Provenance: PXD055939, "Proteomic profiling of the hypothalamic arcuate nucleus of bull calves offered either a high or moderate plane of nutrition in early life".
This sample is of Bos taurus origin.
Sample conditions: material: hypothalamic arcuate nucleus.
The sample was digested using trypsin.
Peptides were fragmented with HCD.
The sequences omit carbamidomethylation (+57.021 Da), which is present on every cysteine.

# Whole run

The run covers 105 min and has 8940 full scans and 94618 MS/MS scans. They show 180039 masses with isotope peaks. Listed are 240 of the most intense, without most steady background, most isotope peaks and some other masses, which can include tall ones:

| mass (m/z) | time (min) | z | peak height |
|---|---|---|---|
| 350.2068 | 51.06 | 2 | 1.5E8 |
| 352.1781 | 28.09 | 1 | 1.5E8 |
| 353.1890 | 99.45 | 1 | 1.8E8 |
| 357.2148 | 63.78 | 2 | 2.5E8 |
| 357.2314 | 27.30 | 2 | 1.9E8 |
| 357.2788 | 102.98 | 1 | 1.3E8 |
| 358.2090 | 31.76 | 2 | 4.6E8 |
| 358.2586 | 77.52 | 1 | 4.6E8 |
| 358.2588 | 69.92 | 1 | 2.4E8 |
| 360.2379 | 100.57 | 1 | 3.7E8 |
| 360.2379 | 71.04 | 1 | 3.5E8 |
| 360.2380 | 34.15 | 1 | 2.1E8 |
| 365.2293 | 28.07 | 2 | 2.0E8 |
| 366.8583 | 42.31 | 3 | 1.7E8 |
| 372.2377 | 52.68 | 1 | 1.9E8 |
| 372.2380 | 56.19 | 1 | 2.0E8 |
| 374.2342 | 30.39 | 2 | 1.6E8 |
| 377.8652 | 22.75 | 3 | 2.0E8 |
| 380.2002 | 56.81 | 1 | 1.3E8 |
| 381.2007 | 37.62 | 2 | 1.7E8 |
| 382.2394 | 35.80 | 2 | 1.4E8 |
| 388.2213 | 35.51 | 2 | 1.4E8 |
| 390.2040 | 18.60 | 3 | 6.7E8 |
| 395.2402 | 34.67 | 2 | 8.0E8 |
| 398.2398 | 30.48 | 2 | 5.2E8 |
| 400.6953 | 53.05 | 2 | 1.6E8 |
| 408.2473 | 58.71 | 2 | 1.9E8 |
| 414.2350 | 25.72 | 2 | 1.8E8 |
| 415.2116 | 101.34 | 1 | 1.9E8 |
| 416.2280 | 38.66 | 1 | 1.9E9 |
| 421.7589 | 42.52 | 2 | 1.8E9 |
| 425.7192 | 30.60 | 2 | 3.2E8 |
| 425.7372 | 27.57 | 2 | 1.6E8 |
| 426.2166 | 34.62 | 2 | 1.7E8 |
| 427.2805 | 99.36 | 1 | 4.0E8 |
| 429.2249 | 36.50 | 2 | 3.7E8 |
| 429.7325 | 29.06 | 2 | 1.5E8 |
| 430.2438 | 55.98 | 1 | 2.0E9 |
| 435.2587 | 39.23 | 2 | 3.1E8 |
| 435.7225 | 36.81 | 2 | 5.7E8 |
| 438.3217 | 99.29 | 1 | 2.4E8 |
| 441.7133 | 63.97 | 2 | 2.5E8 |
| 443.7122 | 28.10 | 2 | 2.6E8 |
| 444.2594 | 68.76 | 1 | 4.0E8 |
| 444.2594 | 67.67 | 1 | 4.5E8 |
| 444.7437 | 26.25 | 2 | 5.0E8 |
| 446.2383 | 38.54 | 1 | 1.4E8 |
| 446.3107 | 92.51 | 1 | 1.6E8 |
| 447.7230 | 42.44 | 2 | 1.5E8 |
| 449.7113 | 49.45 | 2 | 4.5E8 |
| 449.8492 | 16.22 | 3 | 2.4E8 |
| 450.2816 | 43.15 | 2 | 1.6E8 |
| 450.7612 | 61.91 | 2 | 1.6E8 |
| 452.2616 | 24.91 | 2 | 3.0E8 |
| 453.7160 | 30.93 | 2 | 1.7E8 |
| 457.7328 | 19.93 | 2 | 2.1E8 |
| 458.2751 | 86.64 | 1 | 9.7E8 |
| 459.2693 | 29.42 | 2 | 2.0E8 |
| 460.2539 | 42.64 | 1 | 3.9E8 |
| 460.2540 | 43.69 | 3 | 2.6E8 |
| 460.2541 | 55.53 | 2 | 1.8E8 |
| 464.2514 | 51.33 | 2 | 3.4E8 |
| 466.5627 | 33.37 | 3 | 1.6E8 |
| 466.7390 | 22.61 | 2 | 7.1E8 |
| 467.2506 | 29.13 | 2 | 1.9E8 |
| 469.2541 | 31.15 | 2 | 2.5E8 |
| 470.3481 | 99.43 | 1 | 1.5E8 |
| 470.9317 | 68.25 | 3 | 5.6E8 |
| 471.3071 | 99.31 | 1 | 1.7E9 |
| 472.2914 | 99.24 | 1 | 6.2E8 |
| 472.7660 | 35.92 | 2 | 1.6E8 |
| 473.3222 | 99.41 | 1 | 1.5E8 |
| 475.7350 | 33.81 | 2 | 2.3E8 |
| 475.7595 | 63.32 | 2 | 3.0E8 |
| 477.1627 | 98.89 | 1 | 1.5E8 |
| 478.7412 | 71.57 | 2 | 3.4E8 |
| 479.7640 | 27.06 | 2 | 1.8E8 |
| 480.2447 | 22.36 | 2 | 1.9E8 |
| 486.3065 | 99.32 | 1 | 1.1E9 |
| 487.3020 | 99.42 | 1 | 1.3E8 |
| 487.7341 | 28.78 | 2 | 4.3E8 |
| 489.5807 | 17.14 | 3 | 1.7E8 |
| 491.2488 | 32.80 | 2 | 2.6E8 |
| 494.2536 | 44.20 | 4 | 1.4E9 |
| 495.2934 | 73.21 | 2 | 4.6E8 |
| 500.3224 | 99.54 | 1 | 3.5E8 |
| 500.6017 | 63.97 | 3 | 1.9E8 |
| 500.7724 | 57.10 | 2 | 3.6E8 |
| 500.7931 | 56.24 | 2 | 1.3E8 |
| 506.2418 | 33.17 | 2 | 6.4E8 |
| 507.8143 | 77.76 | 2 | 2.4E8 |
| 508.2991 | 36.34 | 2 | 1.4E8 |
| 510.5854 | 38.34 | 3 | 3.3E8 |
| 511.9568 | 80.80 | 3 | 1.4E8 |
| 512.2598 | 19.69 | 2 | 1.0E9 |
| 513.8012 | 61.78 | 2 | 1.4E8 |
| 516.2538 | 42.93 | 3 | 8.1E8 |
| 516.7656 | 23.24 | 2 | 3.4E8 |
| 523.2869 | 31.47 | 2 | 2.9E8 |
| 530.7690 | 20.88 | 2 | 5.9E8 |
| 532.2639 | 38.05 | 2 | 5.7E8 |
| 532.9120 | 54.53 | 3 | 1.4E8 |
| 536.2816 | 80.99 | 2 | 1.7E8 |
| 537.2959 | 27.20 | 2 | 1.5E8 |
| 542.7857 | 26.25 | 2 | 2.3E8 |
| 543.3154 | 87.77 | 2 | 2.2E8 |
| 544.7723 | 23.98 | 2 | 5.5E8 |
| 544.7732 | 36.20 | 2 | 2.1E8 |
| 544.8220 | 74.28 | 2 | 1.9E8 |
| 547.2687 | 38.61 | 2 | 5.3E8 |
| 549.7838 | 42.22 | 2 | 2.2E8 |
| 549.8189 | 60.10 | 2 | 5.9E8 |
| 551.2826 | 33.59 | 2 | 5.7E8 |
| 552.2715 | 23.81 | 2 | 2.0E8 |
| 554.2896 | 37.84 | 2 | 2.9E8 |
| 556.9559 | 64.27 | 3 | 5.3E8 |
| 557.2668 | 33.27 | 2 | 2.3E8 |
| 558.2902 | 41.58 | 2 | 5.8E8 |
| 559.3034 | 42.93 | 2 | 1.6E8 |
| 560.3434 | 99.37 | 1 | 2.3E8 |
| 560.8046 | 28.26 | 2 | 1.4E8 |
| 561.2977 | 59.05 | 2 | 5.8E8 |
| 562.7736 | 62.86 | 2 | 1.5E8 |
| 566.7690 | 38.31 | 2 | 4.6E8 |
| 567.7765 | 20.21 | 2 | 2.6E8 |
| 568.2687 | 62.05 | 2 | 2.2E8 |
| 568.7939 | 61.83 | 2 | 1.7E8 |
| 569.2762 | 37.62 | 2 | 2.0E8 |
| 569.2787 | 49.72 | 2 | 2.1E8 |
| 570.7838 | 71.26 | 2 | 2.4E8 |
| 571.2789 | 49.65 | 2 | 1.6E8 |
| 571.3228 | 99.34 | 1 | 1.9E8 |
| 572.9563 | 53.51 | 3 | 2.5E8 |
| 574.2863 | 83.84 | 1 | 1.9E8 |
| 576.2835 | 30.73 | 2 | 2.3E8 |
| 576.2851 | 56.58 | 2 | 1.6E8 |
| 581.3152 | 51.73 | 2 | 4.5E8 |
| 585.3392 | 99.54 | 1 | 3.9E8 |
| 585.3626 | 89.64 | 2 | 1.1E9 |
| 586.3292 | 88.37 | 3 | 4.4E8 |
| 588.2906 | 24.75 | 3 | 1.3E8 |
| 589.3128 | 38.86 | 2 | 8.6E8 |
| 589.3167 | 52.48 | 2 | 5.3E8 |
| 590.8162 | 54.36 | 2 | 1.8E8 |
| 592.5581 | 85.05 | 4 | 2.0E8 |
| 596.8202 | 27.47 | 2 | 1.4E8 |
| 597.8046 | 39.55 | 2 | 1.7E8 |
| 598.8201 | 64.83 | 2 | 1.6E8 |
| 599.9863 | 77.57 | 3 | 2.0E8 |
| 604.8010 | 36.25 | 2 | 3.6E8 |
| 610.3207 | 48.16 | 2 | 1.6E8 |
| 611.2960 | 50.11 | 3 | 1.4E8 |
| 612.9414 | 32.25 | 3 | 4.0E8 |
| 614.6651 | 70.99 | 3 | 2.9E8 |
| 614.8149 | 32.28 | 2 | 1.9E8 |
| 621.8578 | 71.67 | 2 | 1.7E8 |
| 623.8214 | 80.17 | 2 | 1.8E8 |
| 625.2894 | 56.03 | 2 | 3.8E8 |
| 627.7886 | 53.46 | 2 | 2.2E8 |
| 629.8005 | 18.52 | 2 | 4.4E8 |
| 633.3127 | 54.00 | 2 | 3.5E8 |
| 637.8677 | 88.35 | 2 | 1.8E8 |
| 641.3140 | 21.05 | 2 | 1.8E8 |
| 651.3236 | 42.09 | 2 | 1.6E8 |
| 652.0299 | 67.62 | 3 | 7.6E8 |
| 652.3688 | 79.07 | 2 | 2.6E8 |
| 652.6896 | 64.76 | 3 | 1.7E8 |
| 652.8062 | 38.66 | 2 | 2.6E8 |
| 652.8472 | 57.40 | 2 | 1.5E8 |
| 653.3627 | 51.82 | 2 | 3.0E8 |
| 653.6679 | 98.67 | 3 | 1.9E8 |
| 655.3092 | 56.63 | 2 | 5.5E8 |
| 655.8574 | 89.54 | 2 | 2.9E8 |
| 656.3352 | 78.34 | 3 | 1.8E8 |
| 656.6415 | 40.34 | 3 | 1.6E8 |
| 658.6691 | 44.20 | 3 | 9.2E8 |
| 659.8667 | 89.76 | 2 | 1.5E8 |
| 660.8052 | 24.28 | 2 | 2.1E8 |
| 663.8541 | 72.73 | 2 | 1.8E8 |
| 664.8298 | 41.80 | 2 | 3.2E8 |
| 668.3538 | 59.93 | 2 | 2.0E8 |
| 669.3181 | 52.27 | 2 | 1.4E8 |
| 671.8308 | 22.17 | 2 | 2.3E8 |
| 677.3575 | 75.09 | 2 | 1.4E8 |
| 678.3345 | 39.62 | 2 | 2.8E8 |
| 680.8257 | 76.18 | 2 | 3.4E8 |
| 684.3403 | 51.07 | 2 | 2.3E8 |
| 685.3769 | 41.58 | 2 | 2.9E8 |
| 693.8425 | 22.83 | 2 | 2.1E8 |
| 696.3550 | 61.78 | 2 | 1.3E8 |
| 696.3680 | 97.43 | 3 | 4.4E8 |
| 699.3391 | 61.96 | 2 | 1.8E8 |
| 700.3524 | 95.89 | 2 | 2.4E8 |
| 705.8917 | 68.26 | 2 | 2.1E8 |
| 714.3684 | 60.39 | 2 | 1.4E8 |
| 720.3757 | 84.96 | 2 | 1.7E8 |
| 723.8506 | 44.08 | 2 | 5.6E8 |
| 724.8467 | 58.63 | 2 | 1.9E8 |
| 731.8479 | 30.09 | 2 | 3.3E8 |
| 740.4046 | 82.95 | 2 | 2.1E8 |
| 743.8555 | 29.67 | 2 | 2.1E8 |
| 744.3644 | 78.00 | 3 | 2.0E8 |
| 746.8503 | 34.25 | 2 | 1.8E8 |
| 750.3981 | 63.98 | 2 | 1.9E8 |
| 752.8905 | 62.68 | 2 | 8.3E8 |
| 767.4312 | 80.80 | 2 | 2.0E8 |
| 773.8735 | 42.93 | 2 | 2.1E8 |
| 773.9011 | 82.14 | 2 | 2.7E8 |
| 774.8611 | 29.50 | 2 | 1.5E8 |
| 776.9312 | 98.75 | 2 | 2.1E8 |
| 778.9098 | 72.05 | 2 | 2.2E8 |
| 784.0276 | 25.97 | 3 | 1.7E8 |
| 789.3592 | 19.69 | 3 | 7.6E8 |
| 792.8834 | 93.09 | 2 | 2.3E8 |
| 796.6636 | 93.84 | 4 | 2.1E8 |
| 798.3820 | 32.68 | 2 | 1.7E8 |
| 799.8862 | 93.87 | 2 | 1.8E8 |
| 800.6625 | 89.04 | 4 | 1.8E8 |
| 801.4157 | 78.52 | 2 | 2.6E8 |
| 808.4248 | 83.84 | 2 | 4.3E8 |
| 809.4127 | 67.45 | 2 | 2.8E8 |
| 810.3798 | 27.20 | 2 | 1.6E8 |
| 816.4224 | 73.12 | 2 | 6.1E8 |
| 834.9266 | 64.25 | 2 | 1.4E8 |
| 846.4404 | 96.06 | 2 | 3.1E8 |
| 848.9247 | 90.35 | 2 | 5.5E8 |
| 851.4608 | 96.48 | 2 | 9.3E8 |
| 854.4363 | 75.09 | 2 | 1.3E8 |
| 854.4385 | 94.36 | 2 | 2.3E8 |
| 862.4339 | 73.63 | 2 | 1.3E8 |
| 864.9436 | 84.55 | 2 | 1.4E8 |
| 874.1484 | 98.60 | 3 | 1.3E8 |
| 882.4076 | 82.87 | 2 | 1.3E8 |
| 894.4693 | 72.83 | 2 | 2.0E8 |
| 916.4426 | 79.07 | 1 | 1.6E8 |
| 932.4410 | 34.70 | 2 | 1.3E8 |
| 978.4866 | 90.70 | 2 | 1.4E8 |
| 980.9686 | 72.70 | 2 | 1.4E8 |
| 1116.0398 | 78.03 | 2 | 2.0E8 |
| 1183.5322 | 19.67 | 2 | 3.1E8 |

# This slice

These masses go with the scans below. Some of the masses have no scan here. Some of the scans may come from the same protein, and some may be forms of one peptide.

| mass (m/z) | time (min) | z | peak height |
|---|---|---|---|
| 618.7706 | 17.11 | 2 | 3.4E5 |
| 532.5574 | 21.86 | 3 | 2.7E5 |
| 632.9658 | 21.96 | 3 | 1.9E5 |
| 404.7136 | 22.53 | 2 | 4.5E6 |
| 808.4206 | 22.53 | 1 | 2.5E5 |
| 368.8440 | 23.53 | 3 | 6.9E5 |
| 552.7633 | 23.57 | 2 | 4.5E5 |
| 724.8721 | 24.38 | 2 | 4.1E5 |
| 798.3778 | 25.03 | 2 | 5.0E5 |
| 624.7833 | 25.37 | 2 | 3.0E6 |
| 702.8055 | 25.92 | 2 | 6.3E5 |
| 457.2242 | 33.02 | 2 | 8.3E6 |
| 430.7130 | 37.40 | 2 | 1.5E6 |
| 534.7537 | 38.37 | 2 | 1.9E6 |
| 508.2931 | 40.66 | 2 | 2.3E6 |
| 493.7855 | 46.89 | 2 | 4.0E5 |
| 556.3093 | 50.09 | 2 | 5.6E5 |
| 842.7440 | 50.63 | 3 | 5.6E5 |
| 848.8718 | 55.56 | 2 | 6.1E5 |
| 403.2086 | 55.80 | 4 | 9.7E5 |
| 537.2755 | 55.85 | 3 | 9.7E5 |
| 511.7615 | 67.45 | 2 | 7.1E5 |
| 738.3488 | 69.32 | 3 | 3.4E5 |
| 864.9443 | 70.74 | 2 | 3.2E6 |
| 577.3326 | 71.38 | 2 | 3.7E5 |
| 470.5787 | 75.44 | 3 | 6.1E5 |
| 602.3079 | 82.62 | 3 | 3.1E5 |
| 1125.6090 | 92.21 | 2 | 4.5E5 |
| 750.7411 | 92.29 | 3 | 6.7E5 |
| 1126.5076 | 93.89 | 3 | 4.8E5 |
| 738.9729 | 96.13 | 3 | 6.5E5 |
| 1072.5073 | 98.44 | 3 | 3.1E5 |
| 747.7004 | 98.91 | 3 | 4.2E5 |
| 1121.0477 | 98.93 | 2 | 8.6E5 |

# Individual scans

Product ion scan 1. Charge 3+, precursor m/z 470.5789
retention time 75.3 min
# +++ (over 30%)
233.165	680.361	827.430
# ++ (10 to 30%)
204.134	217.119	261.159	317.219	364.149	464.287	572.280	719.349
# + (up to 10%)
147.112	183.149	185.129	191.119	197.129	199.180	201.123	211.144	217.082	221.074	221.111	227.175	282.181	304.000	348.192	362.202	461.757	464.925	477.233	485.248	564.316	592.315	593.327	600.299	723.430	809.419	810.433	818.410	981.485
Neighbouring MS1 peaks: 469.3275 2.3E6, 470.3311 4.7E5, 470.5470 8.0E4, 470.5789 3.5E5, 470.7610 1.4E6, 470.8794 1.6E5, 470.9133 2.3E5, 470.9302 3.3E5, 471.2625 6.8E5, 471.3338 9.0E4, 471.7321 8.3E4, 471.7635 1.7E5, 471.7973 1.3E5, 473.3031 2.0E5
Fragment ions: y(2)-NH3 = 217.119, y(6) = 719.349, y(5) = 572.280, a(2) = 183.149, y(1) = 147.112, y(3) = 348.192, b(2) = 211.144, y(7) = 818.410, y(8) = 981.485, a(5) = 564.316, b(3) = 282.181, y(4) = 485.248, b(5) = 592.315, y(10)++ = 600.299
Best match: PLAFYVFSHNSK (confidence 99%)
From: Aldehyde dehydrogenase (ALDH3A2, A0A3Q1LV44)

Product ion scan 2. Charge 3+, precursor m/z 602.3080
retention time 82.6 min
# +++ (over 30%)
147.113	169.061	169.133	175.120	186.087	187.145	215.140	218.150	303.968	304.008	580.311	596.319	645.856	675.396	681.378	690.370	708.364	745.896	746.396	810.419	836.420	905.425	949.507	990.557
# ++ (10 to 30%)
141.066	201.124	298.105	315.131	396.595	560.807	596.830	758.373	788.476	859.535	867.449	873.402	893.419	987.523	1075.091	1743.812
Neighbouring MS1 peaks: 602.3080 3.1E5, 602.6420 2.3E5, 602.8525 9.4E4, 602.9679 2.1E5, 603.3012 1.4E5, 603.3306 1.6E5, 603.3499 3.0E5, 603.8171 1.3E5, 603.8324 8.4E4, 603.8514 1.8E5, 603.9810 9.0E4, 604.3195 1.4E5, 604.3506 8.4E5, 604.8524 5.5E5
Fragment ions: y(12)++ = 681.378, b(2) = 186.087, y(14)++ = 810.419, y(13)++ iso1 = 746.396, y(13)++ = 745.896, y(1) = 147.113, y(2) = 218.150, b(2)-NH3 = 169.061, y(11)++ = 645.856, y(10)++ = 596.319, y(2)-NH3 = 201.124, y(9)++ = 560.807, b(3) = 315.131, b(3)-NH3 = 298.105, y(15)++ = 867.449
Best match: ANEEAVAERIDEFIAK (confidence 99%)
From: Zinc finger protein ZPR1 (ZNF259, Q2TBX0)

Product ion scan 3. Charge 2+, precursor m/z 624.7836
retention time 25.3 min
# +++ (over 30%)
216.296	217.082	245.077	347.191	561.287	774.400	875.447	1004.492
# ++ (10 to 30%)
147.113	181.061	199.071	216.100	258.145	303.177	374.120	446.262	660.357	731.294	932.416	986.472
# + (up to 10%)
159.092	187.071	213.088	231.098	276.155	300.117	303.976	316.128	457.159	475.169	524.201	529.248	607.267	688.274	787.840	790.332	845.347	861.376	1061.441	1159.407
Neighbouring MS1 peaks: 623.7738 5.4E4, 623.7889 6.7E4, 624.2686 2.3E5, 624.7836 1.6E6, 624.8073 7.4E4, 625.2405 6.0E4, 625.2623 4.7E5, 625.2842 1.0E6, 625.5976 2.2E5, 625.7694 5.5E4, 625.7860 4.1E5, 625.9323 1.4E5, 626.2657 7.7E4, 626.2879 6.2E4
Fragment ions: a(2) = 217.082, b(2) = 245.077, y(8) = 875.447, y(5) = 561.287, y(9) = 1004.492, y(7) = 774.400, y(3) = 347.191, y(6) = 660.357, y(4) = 446.262, b(3) = 374.120, y(1) = 147.113, y(9)-H2O = 986.472, y(2)-H2O = 258.145, y(2) = 276.155, b(4)-H2O = 457.159, b(6) = 688.274, internal ET = 231.098, b(4) = 475.169, internal ET-H2O = 213.088
Best match: DEETNVDVAEK (confidence 99%)
From: Monocarboxylate transporter 1 (SLC16A1, Q3MHW6)

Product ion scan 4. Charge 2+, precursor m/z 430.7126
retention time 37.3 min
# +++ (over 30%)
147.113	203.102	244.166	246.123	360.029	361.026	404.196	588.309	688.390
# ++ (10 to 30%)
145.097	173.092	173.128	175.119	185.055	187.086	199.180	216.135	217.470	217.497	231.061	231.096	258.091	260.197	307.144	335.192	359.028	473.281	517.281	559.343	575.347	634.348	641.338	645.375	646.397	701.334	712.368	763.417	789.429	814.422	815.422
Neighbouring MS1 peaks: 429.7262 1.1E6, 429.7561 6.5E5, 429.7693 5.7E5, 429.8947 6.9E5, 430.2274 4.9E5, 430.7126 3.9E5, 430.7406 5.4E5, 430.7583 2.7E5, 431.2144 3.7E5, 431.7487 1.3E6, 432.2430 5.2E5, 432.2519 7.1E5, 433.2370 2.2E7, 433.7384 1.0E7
Fragment ions: y(3) = 404.196, y(1) = 147.113, y(4) = 517.281, y(2) = 307.144, b(2) = 231.061
Best match: DDLIPCK (confidence 99%)
From: Peripheral plasma membrane protein CASK (CASK, A0A3Q1LMD0)

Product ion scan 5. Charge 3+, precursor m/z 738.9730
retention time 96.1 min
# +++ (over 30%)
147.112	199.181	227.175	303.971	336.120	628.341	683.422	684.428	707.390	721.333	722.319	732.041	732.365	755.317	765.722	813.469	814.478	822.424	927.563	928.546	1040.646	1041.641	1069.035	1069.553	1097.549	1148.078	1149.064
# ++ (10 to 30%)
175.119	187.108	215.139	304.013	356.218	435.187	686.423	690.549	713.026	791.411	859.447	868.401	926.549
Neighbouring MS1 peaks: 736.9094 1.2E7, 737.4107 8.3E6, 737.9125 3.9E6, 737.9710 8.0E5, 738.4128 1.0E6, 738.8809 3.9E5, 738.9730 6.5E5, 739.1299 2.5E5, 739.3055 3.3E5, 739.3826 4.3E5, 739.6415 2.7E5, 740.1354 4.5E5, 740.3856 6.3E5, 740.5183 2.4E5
Fragment ions: no assignments
Best match: unidentified

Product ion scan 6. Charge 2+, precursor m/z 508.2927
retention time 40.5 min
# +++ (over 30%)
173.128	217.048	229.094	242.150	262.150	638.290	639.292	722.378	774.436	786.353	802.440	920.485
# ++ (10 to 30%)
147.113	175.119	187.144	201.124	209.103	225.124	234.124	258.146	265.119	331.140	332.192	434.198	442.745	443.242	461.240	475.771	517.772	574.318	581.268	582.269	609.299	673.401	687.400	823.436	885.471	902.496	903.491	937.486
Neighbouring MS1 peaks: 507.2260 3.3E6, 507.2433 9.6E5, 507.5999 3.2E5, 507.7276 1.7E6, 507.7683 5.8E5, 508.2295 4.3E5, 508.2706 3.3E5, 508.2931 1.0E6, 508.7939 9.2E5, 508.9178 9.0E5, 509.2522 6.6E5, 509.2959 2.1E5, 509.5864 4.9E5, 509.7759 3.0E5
Fragment ions: y(7) = 774.436, b(2) = 242.150, y(1) = 147.113, y(8) iso1 = 903.491, y(8)-NH3 = 885.471, y(8) = 902.496, y(3) = 332.192, b(2)-NH3 = 225.124, y(6) = 687.400, y(4) = 461.240, y(8)-NH3++ = 443.242, y(8)-H2O++ = 442.745, y(5) = 574.318, y(2)-NH3 = 258.146
Best match: IQSLLEGQK (confidence 99%)
From: Aldehyde dehydrogenase (ALDH3A2, A0A3Q1LV44)
Looks chimeric with: GGNFGFGDSR, 2+, precursor 507.23. Ions: y(1) = 175.119, b(3) = 229.094, y(2) = 262.150, y(4) = 434.198, y(5) = 581.268, y(6) = 638.290

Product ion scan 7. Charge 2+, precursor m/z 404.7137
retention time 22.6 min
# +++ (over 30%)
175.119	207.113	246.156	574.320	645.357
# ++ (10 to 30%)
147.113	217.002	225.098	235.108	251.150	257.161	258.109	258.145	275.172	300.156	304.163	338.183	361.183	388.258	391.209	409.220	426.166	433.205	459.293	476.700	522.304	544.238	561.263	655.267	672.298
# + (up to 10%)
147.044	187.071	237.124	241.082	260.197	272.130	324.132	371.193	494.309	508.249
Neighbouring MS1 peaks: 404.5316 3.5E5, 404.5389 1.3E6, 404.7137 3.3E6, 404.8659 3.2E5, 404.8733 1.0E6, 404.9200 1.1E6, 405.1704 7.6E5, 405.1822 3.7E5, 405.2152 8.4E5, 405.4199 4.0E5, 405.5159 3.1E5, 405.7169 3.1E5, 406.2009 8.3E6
Fragment ions: a(2) = 207.113, y(6) = 645.357, y(5) = 574.320, y(4) = 459.293, y(1) = 147.113, y(2)-NH3 = 258.145, y(2) = 275.172, b(2) = 235.108, internal ADA = 258.109, y(3) = 388.258, y(2)-H2O = 257.161, internal DAL = 300.156, internal ADAL = 371.193, internal AD = 187.071
Best match: YADALQK (confidence 99%)
From: Sulfide:quinone oxidoreductase, mitochondrial (SQOR, F1MKF8)
Looks chimeric with: LHSALEQEER, 3+, precursor 404.54. Ions: y(1) = 175.119, b(2) = 251.150, y(2) = 304.163, b(3) = 338.183, b(4) = 409.220, y(3) = 433.205, b(5) = 522.304, y(4) = 561.263

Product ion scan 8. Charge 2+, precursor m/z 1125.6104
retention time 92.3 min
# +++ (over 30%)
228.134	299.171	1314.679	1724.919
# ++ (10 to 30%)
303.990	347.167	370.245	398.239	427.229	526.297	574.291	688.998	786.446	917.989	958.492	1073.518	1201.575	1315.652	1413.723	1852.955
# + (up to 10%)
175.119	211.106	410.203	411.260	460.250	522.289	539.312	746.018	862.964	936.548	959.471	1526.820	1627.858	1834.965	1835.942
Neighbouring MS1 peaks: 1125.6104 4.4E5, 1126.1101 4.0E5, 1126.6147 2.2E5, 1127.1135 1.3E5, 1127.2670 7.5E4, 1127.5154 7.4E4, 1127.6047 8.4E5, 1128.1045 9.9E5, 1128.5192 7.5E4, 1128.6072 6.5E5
Fragment ions: y(16) = 1724.919, b(3) = 299.171, b(2) = 228.134, y(12) = 1314.679, b(4) = 398.239, y(11) = 1201.575, y(13) = 1413.723, y(9) = 958.492, y(17)-H2O++ = 917.989, y(10) = 1073.518, b(5) = 526.297, y(5) = 574.291, y(17) = 1852.955, a(4) = 370.245, internal QAVQ = 427.229, y(3) = 347.167, y(7) = 786.446, y(17)-NH3 = 1835.942, y(16)++ = 862.964, y(15) = 1627.858, b(9) = 936.548, internal PTLV = 411.260, y(17)-H2O = 1834.965, y(1) = 175.119, y(14) = 1526.820, y(4) = 460.250, b(2)-NH3 = 211.106
Best match: VQAVQPTLVLQDGDVINLGDR (confidence 99%)
From: Acyl-coenzyme A thioesterase MBLAC2 (MBLAC2, A5PJT0)

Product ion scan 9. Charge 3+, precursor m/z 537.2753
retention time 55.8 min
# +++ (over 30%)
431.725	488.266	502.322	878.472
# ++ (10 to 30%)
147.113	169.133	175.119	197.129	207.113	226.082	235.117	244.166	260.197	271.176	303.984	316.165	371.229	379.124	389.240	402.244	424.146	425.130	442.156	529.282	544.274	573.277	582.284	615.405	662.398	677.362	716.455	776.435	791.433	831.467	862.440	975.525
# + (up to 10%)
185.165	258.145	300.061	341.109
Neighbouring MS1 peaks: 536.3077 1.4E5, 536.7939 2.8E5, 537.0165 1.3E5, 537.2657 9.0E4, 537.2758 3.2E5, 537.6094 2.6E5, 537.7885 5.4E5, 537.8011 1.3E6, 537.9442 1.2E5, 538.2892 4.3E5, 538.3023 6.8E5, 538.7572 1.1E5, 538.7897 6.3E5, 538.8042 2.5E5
Fragment ions: y(10)++ = 582.284, y(1) = 147.113, y(5) = 544.274, b(3)-H2O = 316.165, a(2) = 207.113, y(10)-H2O++ = 573.277, y(2)-NH3 = 258.145
Best match: FSVLPHTFHPGDQK (confidence 60%)
From: protein-tyrosine-phosphatase (PTPRS, A0A3Q1MJQ2), if the peptide is right

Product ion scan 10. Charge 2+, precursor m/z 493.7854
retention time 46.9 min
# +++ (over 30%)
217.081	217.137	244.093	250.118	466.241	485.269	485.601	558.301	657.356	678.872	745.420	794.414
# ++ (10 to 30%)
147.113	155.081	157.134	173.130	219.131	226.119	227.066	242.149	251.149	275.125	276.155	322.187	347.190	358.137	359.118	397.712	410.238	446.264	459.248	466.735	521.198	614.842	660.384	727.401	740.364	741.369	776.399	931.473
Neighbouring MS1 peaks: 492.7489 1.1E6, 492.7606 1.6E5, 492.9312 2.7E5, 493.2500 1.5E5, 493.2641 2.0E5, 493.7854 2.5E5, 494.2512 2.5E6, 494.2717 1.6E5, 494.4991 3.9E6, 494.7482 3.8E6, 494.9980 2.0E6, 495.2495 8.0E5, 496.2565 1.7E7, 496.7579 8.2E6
Fragment ions: no assignments
Best match: no peptide assigned
Some peaks fit a peptide that may have been co-isolated: DQNYPGAIAIHHPNVAEK, 4+, precursor 494.25. Ions: y(1) = 147.113, b(2) = 244.093, y(2) = 276.155, y(3) = 347.190, b(3) = 358.137, y(4) = 446.264, b(4) = 521.198, y(6) = 657.356, y(7) = 794.414, y(8) = 931.473

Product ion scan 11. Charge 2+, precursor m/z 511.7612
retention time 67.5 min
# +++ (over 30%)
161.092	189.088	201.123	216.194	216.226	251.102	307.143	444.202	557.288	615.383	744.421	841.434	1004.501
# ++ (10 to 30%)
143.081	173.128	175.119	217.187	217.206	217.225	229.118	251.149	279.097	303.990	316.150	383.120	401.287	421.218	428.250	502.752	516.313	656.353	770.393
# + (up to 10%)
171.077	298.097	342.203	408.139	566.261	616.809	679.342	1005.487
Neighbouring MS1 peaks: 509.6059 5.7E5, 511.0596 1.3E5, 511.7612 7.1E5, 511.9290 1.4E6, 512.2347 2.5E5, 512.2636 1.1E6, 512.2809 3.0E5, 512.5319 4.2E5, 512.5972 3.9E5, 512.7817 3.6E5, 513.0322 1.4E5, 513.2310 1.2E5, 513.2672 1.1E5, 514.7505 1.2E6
Fragment ions: a(2) = 251.102, y(6) = 744.421, y(5) = 615.383, y(4) = 516.313, y(3) = 401.287, y(1) = 175.119, prec-H2O++ = 502.752, b(2) = 279.097, internal DLL = 342.203, b(3) = 408.139
Best match: DYEVDLLR (confidence 99%)
From: Nucleolar transcription factor 1 (UBTF, F1MCZ7)
Looks chimeric with: TSLDLYANVIHCK, 3+, precursor 511.93. Ions: b(2) = 189.088, y(2) = 307.143, y(3) = 444.202, y(4) = 557.288, y(5) = 656.353, y(6) = 770.393, y(7) = 841.434, y(8) = 1004.501

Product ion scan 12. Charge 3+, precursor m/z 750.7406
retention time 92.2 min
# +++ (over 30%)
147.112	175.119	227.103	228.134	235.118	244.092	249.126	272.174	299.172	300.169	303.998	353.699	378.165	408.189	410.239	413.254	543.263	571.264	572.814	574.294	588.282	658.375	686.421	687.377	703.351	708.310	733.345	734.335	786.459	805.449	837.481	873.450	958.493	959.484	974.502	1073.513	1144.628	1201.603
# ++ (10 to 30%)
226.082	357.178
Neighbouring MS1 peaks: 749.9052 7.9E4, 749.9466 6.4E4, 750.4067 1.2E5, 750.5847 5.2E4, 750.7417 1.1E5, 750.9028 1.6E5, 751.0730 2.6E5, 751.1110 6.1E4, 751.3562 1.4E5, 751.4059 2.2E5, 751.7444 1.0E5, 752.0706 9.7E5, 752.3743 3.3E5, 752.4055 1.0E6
Same neutral mass as scan 8, in a different charge state and at about the same time. Recurring here: that scan's b(2), b(3), y(1), y(5), y(9) and y(10).
Fragment ions: y(6) = 687.377, y(10) = 1073.513, b(3) = 299.172, y(5) = 574.294, y(9) = 958.493, b(8) = 837.481, b(2) = 228.134, y(1) = 175.119, internal LQD = 357.178
Best match: VQAVQPTLVLQDGDVINLGDR (confidence 99%)
From: Acyl-coenzyme A thioesterase MBLAC2 (MBLAC2, A5PJT0)

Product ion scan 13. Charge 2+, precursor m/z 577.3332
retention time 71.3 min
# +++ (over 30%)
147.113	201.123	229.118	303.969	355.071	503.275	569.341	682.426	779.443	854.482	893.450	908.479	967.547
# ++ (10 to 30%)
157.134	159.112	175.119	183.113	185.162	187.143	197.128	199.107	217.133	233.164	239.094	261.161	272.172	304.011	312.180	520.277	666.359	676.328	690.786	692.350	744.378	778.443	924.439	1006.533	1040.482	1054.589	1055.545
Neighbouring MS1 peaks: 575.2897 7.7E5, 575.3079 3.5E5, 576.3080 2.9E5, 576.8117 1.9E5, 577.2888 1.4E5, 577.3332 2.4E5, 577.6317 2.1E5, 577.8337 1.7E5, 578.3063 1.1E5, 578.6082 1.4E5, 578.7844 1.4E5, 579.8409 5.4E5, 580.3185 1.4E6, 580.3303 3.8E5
Fragment ions: y(5) = 569.341, y(8) = 854.482, y(6) = 682.426, y(9) = 967.547, y(7)-H2O = 779.443, y(1) = 175.119, a(2) = 159.112, y(10) = 1054.589, y(2) = 272.172
Best match: VSLGDLPTVPR (confidence 99%)
From: Zinc phosphodiesterase ELAC protein 2 (ELAC2, E1BDK7)

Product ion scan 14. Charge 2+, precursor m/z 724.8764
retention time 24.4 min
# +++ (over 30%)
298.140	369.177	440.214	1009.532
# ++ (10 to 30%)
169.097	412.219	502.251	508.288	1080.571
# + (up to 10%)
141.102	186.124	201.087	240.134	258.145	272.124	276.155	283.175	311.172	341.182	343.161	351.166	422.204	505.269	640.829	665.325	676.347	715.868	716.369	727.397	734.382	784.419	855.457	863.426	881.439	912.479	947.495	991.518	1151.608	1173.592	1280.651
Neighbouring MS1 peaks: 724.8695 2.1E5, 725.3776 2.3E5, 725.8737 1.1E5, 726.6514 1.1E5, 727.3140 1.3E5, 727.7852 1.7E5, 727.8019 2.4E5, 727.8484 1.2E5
Fragment ions: no assignments
Best match: not identified

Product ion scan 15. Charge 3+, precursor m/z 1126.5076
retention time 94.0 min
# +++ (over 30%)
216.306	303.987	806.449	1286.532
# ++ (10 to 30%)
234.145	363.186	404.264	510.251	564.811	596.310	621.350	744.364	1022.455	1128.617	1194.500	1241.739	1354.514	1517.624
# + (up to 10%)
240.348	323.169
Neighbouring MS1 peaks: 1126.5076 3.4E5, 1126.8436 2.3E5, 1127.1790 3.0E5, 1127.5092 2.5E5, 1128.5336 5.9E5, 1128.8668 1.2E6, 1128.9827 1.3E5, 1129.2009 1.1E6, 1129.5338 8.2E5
Fragment ions: b(8) = 806.449, y(21)++ = 1286.532, y(11) = 1354.514, y(2) = 234.145, b(11) = 1128.617, y(10) = 1194.500, b(11)++ = 564.811, y(3) = 363.186, y(4) = 510.251, b(6) = 596.310, b(12)++ = 621.350, y(8) = 1022.455, y(6) = 744.364, internal PPQ = 323.169
Best match: KPAQGNPLPPQIFNDDQYCGDYDSFFESK (confidence 90%)
From: SH3 domain-binding glutamic acid-rich-like protein 2 (SH3BGRL2, A4IFC4)

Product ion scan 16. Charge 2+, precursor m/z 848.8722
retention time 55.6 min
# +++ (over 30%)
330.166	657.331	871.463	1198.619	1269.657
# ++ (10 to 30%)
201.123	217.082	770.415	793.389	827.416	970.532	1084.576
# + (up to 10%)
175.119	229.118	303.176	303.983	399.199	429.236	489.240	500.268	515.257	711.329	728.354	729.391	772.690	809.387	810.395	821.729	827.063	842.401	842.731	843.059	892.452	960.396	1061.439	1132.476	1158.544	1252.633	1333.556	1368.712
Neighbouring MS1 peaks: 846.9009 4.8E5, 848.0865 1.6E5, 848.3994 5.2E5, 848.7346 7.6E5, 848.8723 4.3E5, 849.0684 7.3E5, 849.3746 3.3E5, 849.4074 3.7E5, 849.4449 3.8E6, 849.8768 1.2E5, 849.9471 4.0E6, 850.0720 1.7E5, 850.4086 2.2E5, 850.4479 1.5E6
Fragment ions: y(9) = 1061.439, y(10) = 1132.476, y(12) = 1333.556, y(8) = 960.396
Best match: YSINSATFDDSGEYK (confidence 90%)
From: High affinity immunoglobulin gamma Fc receptor I (FCGR1A, A0A3Q1M9S1)
Looks chimeric with: SELVANNVTLPAGEQR, 2+, precursor 849.45. Ions: y(1) = 175.119, b(2) = 217.082, y(2) = 303.176, b(3) = 330.166, b(4) = 429.236, y(4) = 489.240, b(5) = 500.268, y(6) = 657.331, b(7) = 728.354, y(7) = 770.415, y(8) = 871.463, y(9) = 970.532, y(10) = 1084.576, y(11) = 1198.619, y(12) = 1269.657

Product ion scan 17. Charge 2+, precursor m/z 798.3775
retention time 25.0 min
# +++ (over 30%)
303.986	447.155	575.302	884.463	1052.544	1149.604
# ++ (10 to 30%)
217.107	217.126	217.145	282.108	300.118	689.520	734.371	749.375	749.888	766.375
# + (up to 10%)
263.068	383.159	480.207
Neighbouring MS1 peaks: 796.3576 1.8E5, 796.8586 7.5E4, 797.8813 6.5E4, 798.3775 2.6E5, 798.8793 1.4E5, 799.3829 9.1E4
Fragment ions: y(11)++ = 575.302, y(11) = 1149.604, b(4) = 447.155, y(8) = 884.463, y(10) = 1052.544, prec-CH4SO++ = 766.375, b(3) = 300.118, b(3)-H2O = 282.108, internal DM[Oxidation] = 263.068, b(5)-CH4SO = 480.207, b(4)-CH4SO = 383.159
Best match: SPDM[Oxidation]PPAPAQQSTPR (confidence 90%)
From: Eukaryotic translation initiation factor 2A (EIF2A, A0AAA9SB04)

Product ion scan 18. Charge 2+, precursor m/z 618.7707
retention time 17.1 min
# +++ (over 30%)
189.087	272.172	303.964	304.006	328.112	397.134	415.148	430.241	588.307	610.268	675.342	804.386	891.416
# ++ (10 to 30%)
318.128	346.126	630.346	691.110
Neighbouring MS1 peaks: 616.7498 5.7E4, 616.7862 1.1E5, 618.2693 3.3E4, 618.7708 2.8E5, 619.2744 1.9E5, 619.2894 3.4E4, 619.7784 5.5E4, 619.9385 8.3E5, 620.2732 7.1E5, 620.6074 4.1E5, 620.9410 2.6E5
Fragment ions: y(7) = 675.342, y(9) = 891.416, y(8) = 804.386, y(6) = 588.307, y(4) = 430.241, b(4)-H2O = 415.148, b(3)-H2O = 328.112, internal TS = 189.087, b(3) = 346.126, a(3) = 318.128
Best match: [Acetyl]-SDTSESGTGPTR (confidence 90%)
From: MAGE family member D2 (MAGED2, Q17QL4)

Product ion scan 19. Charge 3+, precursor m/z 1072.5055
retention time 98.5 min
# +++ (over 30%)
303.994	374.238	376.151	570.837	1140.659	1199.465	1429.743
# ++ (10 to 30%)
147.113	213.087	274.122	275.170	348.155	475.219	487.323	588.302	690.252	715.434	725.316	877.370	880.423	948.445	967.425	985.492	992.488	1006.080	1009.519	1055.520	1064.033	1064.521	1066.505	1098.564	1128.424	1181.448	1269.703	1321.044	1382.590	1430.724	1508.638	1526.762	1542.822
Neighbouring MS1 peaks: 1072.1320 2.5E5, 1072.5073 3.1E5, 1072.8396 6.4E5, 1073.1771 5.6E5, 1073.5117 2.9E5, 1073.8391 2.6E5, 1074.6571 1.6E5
Fragment ions: y(10) = 1140.659, y(10)++ = 570.837, internal PDY = 376.151, b(10) = 1199.465, y(3) = 374.238, y(12) = 1429.743, y(13) = 1542.822, internal PD = 213.087, y(11) = 1269.703, b(9) = 1128.424, y(4) = 487.323, internal PDYV = 475.219, prec-H2O+++ = 1066.505, y(6) = 715.434, internal CI = 274.122, y(1) = 147.113, b(10)-H2O = 1181.448, y(2) = 275.170, internal PDYVL = 588.302
Best match: FM[Oxidation]NCGQTCIAPDYVLCEPSLQDLIVQK (confidence 90%)
From: Aldehyde dehydrogenase (ALDH3A2, A0A3Q1LV44)

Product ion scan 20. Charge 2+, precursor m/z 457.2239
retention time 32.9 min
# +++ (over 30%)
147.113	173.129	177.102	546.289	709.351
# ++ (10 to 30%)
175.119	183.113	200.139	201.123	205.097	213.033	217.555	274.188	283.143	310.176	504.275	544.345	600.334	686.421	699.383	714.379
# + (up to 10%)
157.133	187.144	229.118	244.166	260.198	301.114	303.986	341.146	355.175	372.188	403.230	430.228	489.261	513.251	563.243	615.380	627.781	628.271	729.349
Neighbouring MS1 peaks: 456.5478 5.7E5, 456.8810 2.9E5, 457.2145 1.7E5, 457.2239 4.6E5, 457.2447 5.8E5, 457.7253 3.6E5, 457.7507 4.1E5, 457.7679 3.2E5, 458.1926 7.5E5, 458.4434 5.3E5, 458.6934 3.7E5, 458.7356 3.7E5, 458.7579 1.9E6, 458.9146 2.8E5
Fragment ions: a(2) = 177.102, y(6) = 709.351, y(5) = 546.289, y(1) = 147.113, b(2) = 205.097, internal GEN = 301.114, y(6)++ = 355.175
Best match: GFYGENVK (confidence 99%)
From: Aldehyde dehydrogenase (ALDH3A2, A0A3Q1LV44)

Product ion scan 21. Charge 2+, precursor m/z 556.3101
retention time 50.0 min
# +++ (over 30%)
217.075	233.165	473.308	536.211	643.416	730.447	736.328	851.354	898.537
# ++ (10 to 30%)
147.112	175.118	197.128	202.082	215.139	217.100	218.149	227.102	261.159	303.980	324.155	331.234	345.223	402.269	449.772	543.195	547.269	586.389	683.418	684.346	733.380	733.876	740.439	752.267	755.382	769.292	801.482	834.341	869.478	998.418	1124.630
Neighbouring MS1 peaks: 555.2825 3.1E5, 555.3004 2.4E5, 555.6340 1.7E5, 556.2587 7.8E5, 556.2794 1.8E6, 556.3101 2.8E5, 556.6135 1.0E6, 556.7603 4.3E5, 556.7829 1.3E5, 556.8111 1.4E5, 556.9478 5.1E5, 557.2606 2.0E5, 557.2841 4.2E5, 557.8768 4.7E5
Fragment ions: y(8) = 869.478, y(7) = 740.439, a(2) = 215.139, y(1) = 175.118, y(3) = 345.223, y(6) = 683.418
Best match: ELEGPQIAVR (confidence 90%)
From: Golgi associated, gamma adaptin ear containing, ARF binding protein 3 (GGA3, G5E690)
Looks chimeric with: SNM[Oxidation]GHPEPASGLAALAK, 3+, precursor 556.28. Ions: y(1) = 147.112, b(2) = 202.082, y(2) = 218.149, y(3) = 331.234, y(4) = 402.269, y(5) = 473.308, b(5) = 543.195, y(6) = 586.389, y(7) = 643.416, y(8) = 730.447, b(7) = 769.292, y(9) = 801.482, y(10) = 898.537, y(12) = 1124.630

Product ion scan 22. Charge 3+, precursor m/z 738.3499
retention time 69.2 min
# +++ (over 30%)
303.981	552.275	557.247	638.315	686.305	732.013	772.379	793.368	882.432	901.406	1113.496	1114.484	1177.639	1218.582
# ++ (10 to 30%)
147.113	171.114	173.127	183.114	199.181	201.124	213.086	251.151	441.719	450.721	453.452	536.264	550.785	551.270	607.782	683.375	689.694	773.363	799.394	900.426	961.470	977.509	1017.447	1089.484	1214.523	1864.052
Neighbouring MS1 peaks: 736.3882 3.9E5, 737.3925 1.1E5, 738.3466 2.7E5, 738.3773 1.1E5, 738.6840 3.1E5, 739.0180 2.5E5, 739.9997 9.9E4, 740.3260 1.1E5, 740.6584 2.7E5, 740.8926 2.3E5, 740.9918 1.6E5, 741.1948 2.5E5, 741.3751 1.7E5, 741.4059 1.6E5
Fragment ions: y(10) = 1113.496, y(10)++ = 557.247, b(7)-H2O = 882.432, y(8) = 901.406, b(5) = 686.305, y(5) = 552.275, b(2) = 251.151, y(1) = 147.113, y(11) = 1214.523, b(7)-H2O++ = 441.719, b(9)++ = 550.785, b(6) = 799.394, b(7) = 900.426, b(7)++ = 450.721
Best match: LHCFQLTVTPDEGYYQGGK (confidence 99%)
From: NEDD8-conjugating enzyme UBE2F (UBE2F, Q1RMW1)

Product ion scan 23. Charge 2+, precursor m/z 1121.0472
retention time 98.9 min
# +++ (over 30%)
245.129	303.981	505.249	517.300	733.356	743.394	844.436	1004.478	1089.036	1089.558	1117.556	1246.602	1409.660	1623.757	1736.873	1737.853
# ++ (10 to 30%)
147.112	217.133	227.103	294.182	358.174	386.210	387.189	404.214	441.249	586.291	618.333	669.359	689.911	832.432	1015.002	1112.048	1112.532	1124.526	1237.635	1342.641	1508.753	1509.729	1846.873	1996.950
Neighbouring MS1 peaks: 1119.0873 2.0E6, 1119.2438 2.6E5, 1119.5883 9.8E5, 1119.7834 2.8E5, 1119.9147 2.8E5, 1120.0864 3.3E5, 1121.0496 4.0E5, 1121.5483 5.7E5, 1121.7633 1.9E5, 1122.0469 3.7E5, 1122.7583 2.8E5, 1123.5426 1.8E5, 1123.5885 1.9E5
Fragment ions: y(6) = 743.394, y(11) = 1409.660, y(10) = 1246.602, y(8) = 1004.478, y(7) = 844.436, y(9) = 1117.556, y(13) = 1623.757, b(4) = 505.249, y(14) = 1736.873, y(4) = 517.300, b(2) = 245.129, b(6) = 733.356, a(2) = 217.133, y(12) = 1508.753, b(7) = 832.432, prec-H2O++ = 1112.048, internal PLM[Oxidation]LD = 586.291, b(5) = 618.333, b(10) = 1237.635, internal PE = 227.103, y(3)-H2O = 386.210, prec-NH3++ = 1112.532, b(4)-CH4SO = 441.249, y(1) = 147.112, y(3) = 404.214, y(3)-NH3 = 387.189, b(6)-CH4SO = 669.359, b(9) = 1124.526, y(16) = 1996.950
Best match: FPLM[Oxidation]LDVYELCTPELQEK (confidence 99%)
From: Ubiquitin carboxyl-terminal hydrolase 14 (USP14, Q0IIF7)

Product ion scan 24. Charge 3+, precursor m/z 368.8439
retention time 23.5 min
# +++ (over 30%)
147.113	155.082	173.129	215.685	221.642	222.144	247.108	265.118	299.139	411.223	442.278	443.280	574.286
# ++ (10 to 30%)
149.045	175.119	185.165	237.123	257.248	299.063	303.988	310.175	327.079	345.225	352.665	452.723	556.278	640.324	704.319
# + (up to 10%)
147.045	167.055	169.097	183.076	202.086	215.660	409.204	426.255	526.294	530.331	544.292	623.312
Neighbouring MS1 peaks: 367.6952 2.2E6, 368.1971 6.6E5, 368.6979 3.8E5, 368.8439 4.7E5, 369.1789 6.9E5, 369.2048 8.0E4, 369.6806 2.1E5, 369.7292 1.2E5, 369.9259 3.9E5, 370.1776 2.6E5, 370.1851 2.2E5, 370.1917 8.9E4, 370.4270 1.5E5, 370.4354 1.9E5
Fragment ions: y(1) = 147.113, y(5)++ = 352.665, y(5) = 704.319, y(7)++ = 452.723, y(5)-CH4SO = 640.324, y(4) = 544.292, b(2)-H2O = 183.076, y(6)++ = 409.204
Best match: EASICHM[Oxidation]LK (confidence 90%)
From: Peripheral plasma membrane protein CASK (CASK, A0A3Q1LMD0)

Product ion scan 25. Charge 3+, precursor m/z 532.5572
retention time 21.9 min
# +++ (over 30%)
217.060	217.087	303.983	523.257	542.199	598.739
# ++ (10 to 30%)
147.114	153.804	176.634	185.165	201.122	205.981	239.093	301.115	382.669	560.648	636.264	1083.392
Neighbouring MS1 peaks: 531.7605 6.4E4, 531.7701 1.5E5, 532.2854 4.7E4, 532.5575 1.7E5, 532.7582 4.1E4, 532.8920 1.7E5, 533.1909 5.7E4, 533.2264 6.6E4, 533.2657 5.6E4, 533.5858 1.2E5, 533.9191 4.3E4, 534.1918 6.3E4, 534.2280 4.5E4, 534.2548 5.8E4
Fragment ions: no assignments
Best match: none found

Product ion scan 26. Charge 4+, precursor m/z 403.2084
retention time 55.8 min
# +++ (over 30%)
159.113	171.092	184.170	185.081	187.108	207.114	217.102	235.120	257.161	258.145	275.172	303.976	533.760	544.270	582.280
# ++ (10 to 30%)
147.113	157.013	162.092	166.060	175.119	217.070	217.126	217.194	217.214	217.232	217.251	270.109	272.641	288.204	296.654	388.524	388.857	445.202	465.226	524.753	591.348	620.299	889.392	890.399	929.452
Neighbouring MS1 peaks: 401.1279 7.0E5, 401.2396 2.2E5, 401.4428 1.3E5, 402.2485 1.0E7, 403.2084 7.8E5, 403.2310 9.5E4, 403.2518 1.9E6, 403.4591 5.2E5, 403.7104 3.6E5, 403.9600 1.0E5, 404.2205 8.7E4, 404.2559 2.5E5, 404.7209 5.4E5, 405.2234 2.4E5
Fragment ions: y(5) = 544.270, y(10)++ = 582.280, y(2)-NH3 = 258.145, a(2) = 207.114, y(2) = 275.172, y(9)++ = 533.760, y(2)-H2O = 257.161, internal PGD = 270.109, y(5)++ = 272.641, y(9)-H2O++ = 524.753, internal PHTFH = 620.299, y(8) = 929.452, y(1) = 147.113, y(10)+++ iso1 = 388.857, y(8)++ = 465.226, y(10)+++ = 388.524
Best match: FSVLPHTFHPGDQK (confidence 90%)
From: protein-tyrosine-phosphatase (PTPRS, A0A3Q1MJQ2)

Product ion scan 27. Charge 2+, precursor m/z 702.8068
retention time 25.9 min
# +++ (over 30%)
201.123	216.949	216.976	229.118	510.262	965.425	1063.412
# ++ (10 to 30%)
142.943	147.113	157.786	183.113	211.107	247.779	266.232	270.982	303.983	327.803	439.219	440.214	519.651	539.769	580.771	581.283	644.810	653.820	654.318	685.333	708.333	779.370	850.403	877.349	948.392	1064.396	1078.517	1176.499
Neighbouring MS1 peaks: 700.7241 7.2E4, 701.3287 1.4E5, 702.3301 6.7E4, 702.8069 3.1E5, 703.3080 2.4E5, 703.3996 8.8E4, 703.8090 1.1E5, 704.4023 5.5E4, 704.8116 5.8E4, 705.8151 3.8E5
Fragment ions: b(2) = 229.118, a(2) = 201.123, y(4) = 510.262, y(9) = 1063.412, y(9)-H3PO4 = 965.425, y(7)-H3PO4 = 779.370, y(10) = 1176.499, prec-H3PO4++ iso1 = 654.318, y(7) = 877.349, y(6)-H3PO4 = 708.333, y(8)-H3PO4 = 850.403, y(8) = 948.392, b(4)-H2O = 439.219, y(10)-H3PO4 = 1078.517, b(2)-H2O = 211.107, y(1) = 147.113, prec-H3PO4++ = 653.820, y(10)-H3PO4++ = 539.769, b(11)-H3PO4++ = 580.771
Best match: EVIDAAES[Phospho]PEHK (confidence 90%)
From: Monocarboxylate transporter 1 (SLC16A1, Q3MHW6)

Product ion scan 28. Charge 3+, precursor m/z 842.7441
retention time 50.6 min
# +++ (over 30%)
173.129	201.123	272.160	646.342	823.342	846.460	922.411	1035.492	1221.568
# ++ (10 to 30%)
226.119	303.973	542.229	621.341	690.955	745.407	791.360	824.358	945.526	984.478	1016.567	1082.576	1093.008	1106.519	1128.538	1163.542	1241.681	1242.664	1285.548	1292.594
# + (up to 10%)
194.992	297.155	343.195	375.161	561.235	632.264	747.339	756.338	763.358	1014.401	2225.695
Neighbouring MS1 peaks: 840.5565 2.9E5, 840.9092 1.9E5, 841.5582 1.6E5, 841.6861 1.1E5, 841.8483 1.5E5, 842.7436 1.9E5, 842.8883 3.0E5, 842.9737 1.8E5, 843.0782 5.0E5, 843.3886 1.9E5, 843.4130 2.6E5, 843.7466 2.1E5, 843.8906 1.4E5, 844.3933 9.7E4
Fragment ions: y(6) = 646.342, a(2) = 173.129, b(2) = 201.123, y(8) = 846.460, b(3) = 272.160, y(9) = 945.526, y(10) = 1016.567, y(7) = 745.407, b(12) = 1285.548, y(12)++ = 621.341, internal PQ = 226.119, y(22)++ = 1163.542, b(15)++ = 791.360, y(12) = 1241.681, y(18)++ = 984.478, internal PQA = 297.155, b(4) = 343.195
Best match: SLAADTNMQHTDPQAVTVPATETK (confidence 90%)
From: MAGE family member D2 (MAGED2, Q17QL4)

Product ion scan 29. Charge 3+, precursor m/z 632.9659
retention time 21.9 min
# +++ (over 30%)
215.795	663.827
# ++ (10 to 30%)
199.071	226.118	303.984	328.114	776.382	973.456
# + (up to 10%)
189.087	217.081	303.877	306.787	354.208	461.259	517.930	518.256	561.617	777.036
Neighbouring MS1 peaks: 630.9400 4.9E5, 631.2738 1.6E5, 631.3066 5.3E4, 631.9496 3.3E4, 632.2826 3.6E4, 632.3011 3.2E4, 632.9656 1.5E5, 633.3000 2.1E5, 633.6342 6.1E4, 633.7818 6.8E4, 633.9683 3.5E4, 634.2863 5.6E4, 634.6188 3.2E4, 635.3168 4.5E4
Fragment ions: y(12)++ = 663.827, b(2)-H2O = 199.071, y(14)++ = 776.382, y(9) = 973.456, b(3)-H2O = 328.114, b(2) = 217.081, y(14)+++ = 517.930, a(2) = 189.087
Best match: DTEPQPQKPDTPESAEK (confidence 90%)
From: Protein phosphatase 1 regulatory subunit 18 (PPP1R18, A0AAF6DLE0)

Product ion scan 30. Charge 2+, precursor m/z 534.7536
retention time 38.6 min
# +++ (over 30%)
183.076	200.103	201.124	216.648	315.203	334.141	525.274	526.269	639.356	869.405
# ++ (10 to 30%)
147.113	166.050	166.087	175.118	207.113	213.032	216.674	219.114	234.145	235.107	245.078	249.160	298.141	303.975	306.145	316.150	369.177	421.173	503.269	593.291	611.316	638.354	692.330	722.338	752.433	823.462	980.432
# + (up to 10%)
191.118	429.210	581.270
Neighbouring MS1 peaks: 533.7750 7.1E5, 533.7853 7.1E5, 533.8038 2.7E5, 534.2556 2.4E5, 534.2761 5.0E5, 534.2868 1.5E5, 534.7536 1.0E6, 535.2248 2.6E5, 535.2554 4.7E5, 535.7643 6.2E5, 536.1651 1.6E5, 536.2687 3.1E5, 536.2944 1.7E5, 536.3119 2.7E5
Fragment ions: y(7) = 869.405, y(3) = 315.203, y(2)-NH3 = 201.124, b(2) = 200.103, b(2)-NH3 = 183.076, y(1) = 147.113, y(5) = 593.291, y(6) = 722.338, y(8)-NH3 = 980.432
Best match: AQFEYDPAK (confidence 99%)
From: Peripheral plasma membrane protein CASK (CASK, A0A3Q1LMD0)

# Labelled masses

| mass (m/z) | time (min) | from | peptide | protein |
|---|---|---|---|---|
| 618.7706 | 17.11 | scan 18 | [Acetyl]-SDTSESGTGPTR | MAGED2 |
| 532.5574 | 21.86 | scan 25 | unassigned | - |
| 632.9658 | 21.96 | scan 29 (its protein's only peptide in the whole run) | DTEPQPQKPDTPESAEK | PPP1R18 (rests on one peptide) |
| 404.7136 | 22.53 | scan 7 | YADALQK | SQOR |
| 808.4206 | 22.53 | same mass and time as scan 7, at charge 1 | YADALQK | SQOR |
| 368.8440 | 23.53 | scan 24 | EASICHM[Oxidation]LK | CASK |
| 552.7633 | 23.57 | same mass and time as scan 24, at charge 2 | EASICHM[Oxidation]LK | CASK |
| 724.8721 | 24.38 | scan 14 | unassigned | - |
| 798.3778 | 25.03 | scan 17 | SPDM[Oxidation]PPAPAQQSTPR | EIF2A |
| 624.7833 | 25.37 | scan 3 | DEETNVDVAEK | SLC16A1 |
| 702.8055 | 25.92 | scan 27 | EVIDAAES[Phospho]PEHK | SLC16A1 |
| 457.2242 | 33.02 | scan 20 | GFYGENVK | ALDH3A2 |
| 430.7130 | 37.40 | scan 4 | DDLIPCK | CASK |
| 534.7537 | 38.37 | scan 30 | AQFEYDPAK | CASK |
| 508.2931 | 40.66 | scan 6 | IQSLLEGQK | ALDH3A2 |
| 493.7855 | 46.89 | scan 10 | unassigned | - |
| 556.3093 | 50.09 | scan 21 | ELEGPQIAVR | GGA3 |
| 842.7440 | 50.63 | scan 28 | SLAADTNMQHTDPQAVTVPATETK | MAGED2 |
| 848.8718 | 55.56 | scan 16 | YSINSATFDDSGEYK | FCGR1A |
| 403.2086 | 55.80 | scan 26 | FSVLPHTFHPGDQK | PTPRS |
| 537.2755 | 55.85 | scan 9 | FSVLPHTFHPGDQK (uncertain) | PTPRS, if the peptide is right |
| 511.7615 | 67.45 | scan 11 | DYEVDLLR | UBTF |
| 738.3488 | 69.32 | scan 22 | LHCFQLTVTPDEGYYQGGK | UBE2F |
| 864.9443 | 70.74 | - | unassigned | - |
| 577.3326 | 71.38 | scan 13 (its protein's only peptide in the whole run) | VSLGDLPTVPR | ELAC2 (rests on one peptide) |
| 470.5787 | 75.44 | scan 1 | PLAFYVFSHNSK | ALDH3A2 |
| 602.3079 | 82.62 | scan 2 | ANEEAVAERIDEFIAK | ZNF259 |
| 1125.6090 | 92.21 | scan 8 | VQAVQPTLVLQDGDVINLGDR | MBLAC2 |
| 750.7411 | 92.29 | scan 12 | VQAVQPTLVLQDGDVINLGDR | MBLAC2 |
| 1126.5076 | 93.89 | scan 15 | KPAQGNPLPPQIFNDDQYCGDYDSFFESK | SH3BGRL2 |
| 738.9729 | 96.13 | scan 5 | unassigned | - |
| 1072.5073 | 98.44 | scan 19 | FM[Oxidation]NCGQTCIAPDYVLCEPSLQDLIVQK | ALDH3A2 |
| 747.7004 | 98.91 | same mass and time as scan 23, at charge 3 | FPLM[Oxidation]LDVYELCTPELQEK | USP14 |
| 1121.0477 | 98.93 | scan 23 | FPLM[Oxidation]LDVYELCTPELQEK | USP14 |

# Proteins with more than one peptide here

- Scans 1, 6, 19 and 20: 4 peptides of Aldehyde dehydrogenase (ALDH3A2, A0A3Q1LV44). These scans cover residues 234-260, 267-274, 291-299 and 358-369 of its 505 residues.
- Scans 3 and 27: 2 peptides of Monocarboxylate transporter 1 (SLC16A1, Q3MHW6). These scans cover residues 464-474 and 477-488 of its 501 residues.
- Scans 4, 24 and 30: 3 peptides of Peripheral plasma membrane protein CASK (CASK, A0A3Q1LMD0). These scans cover residues 68-76 and 602-617 of its 904 residues.
- Scans 18 and 28: 2 peptides of MAGE family member D2 (MAGED2, Q17QL4). These scans cover residues 2-13 and 95-118 of its 588 residues.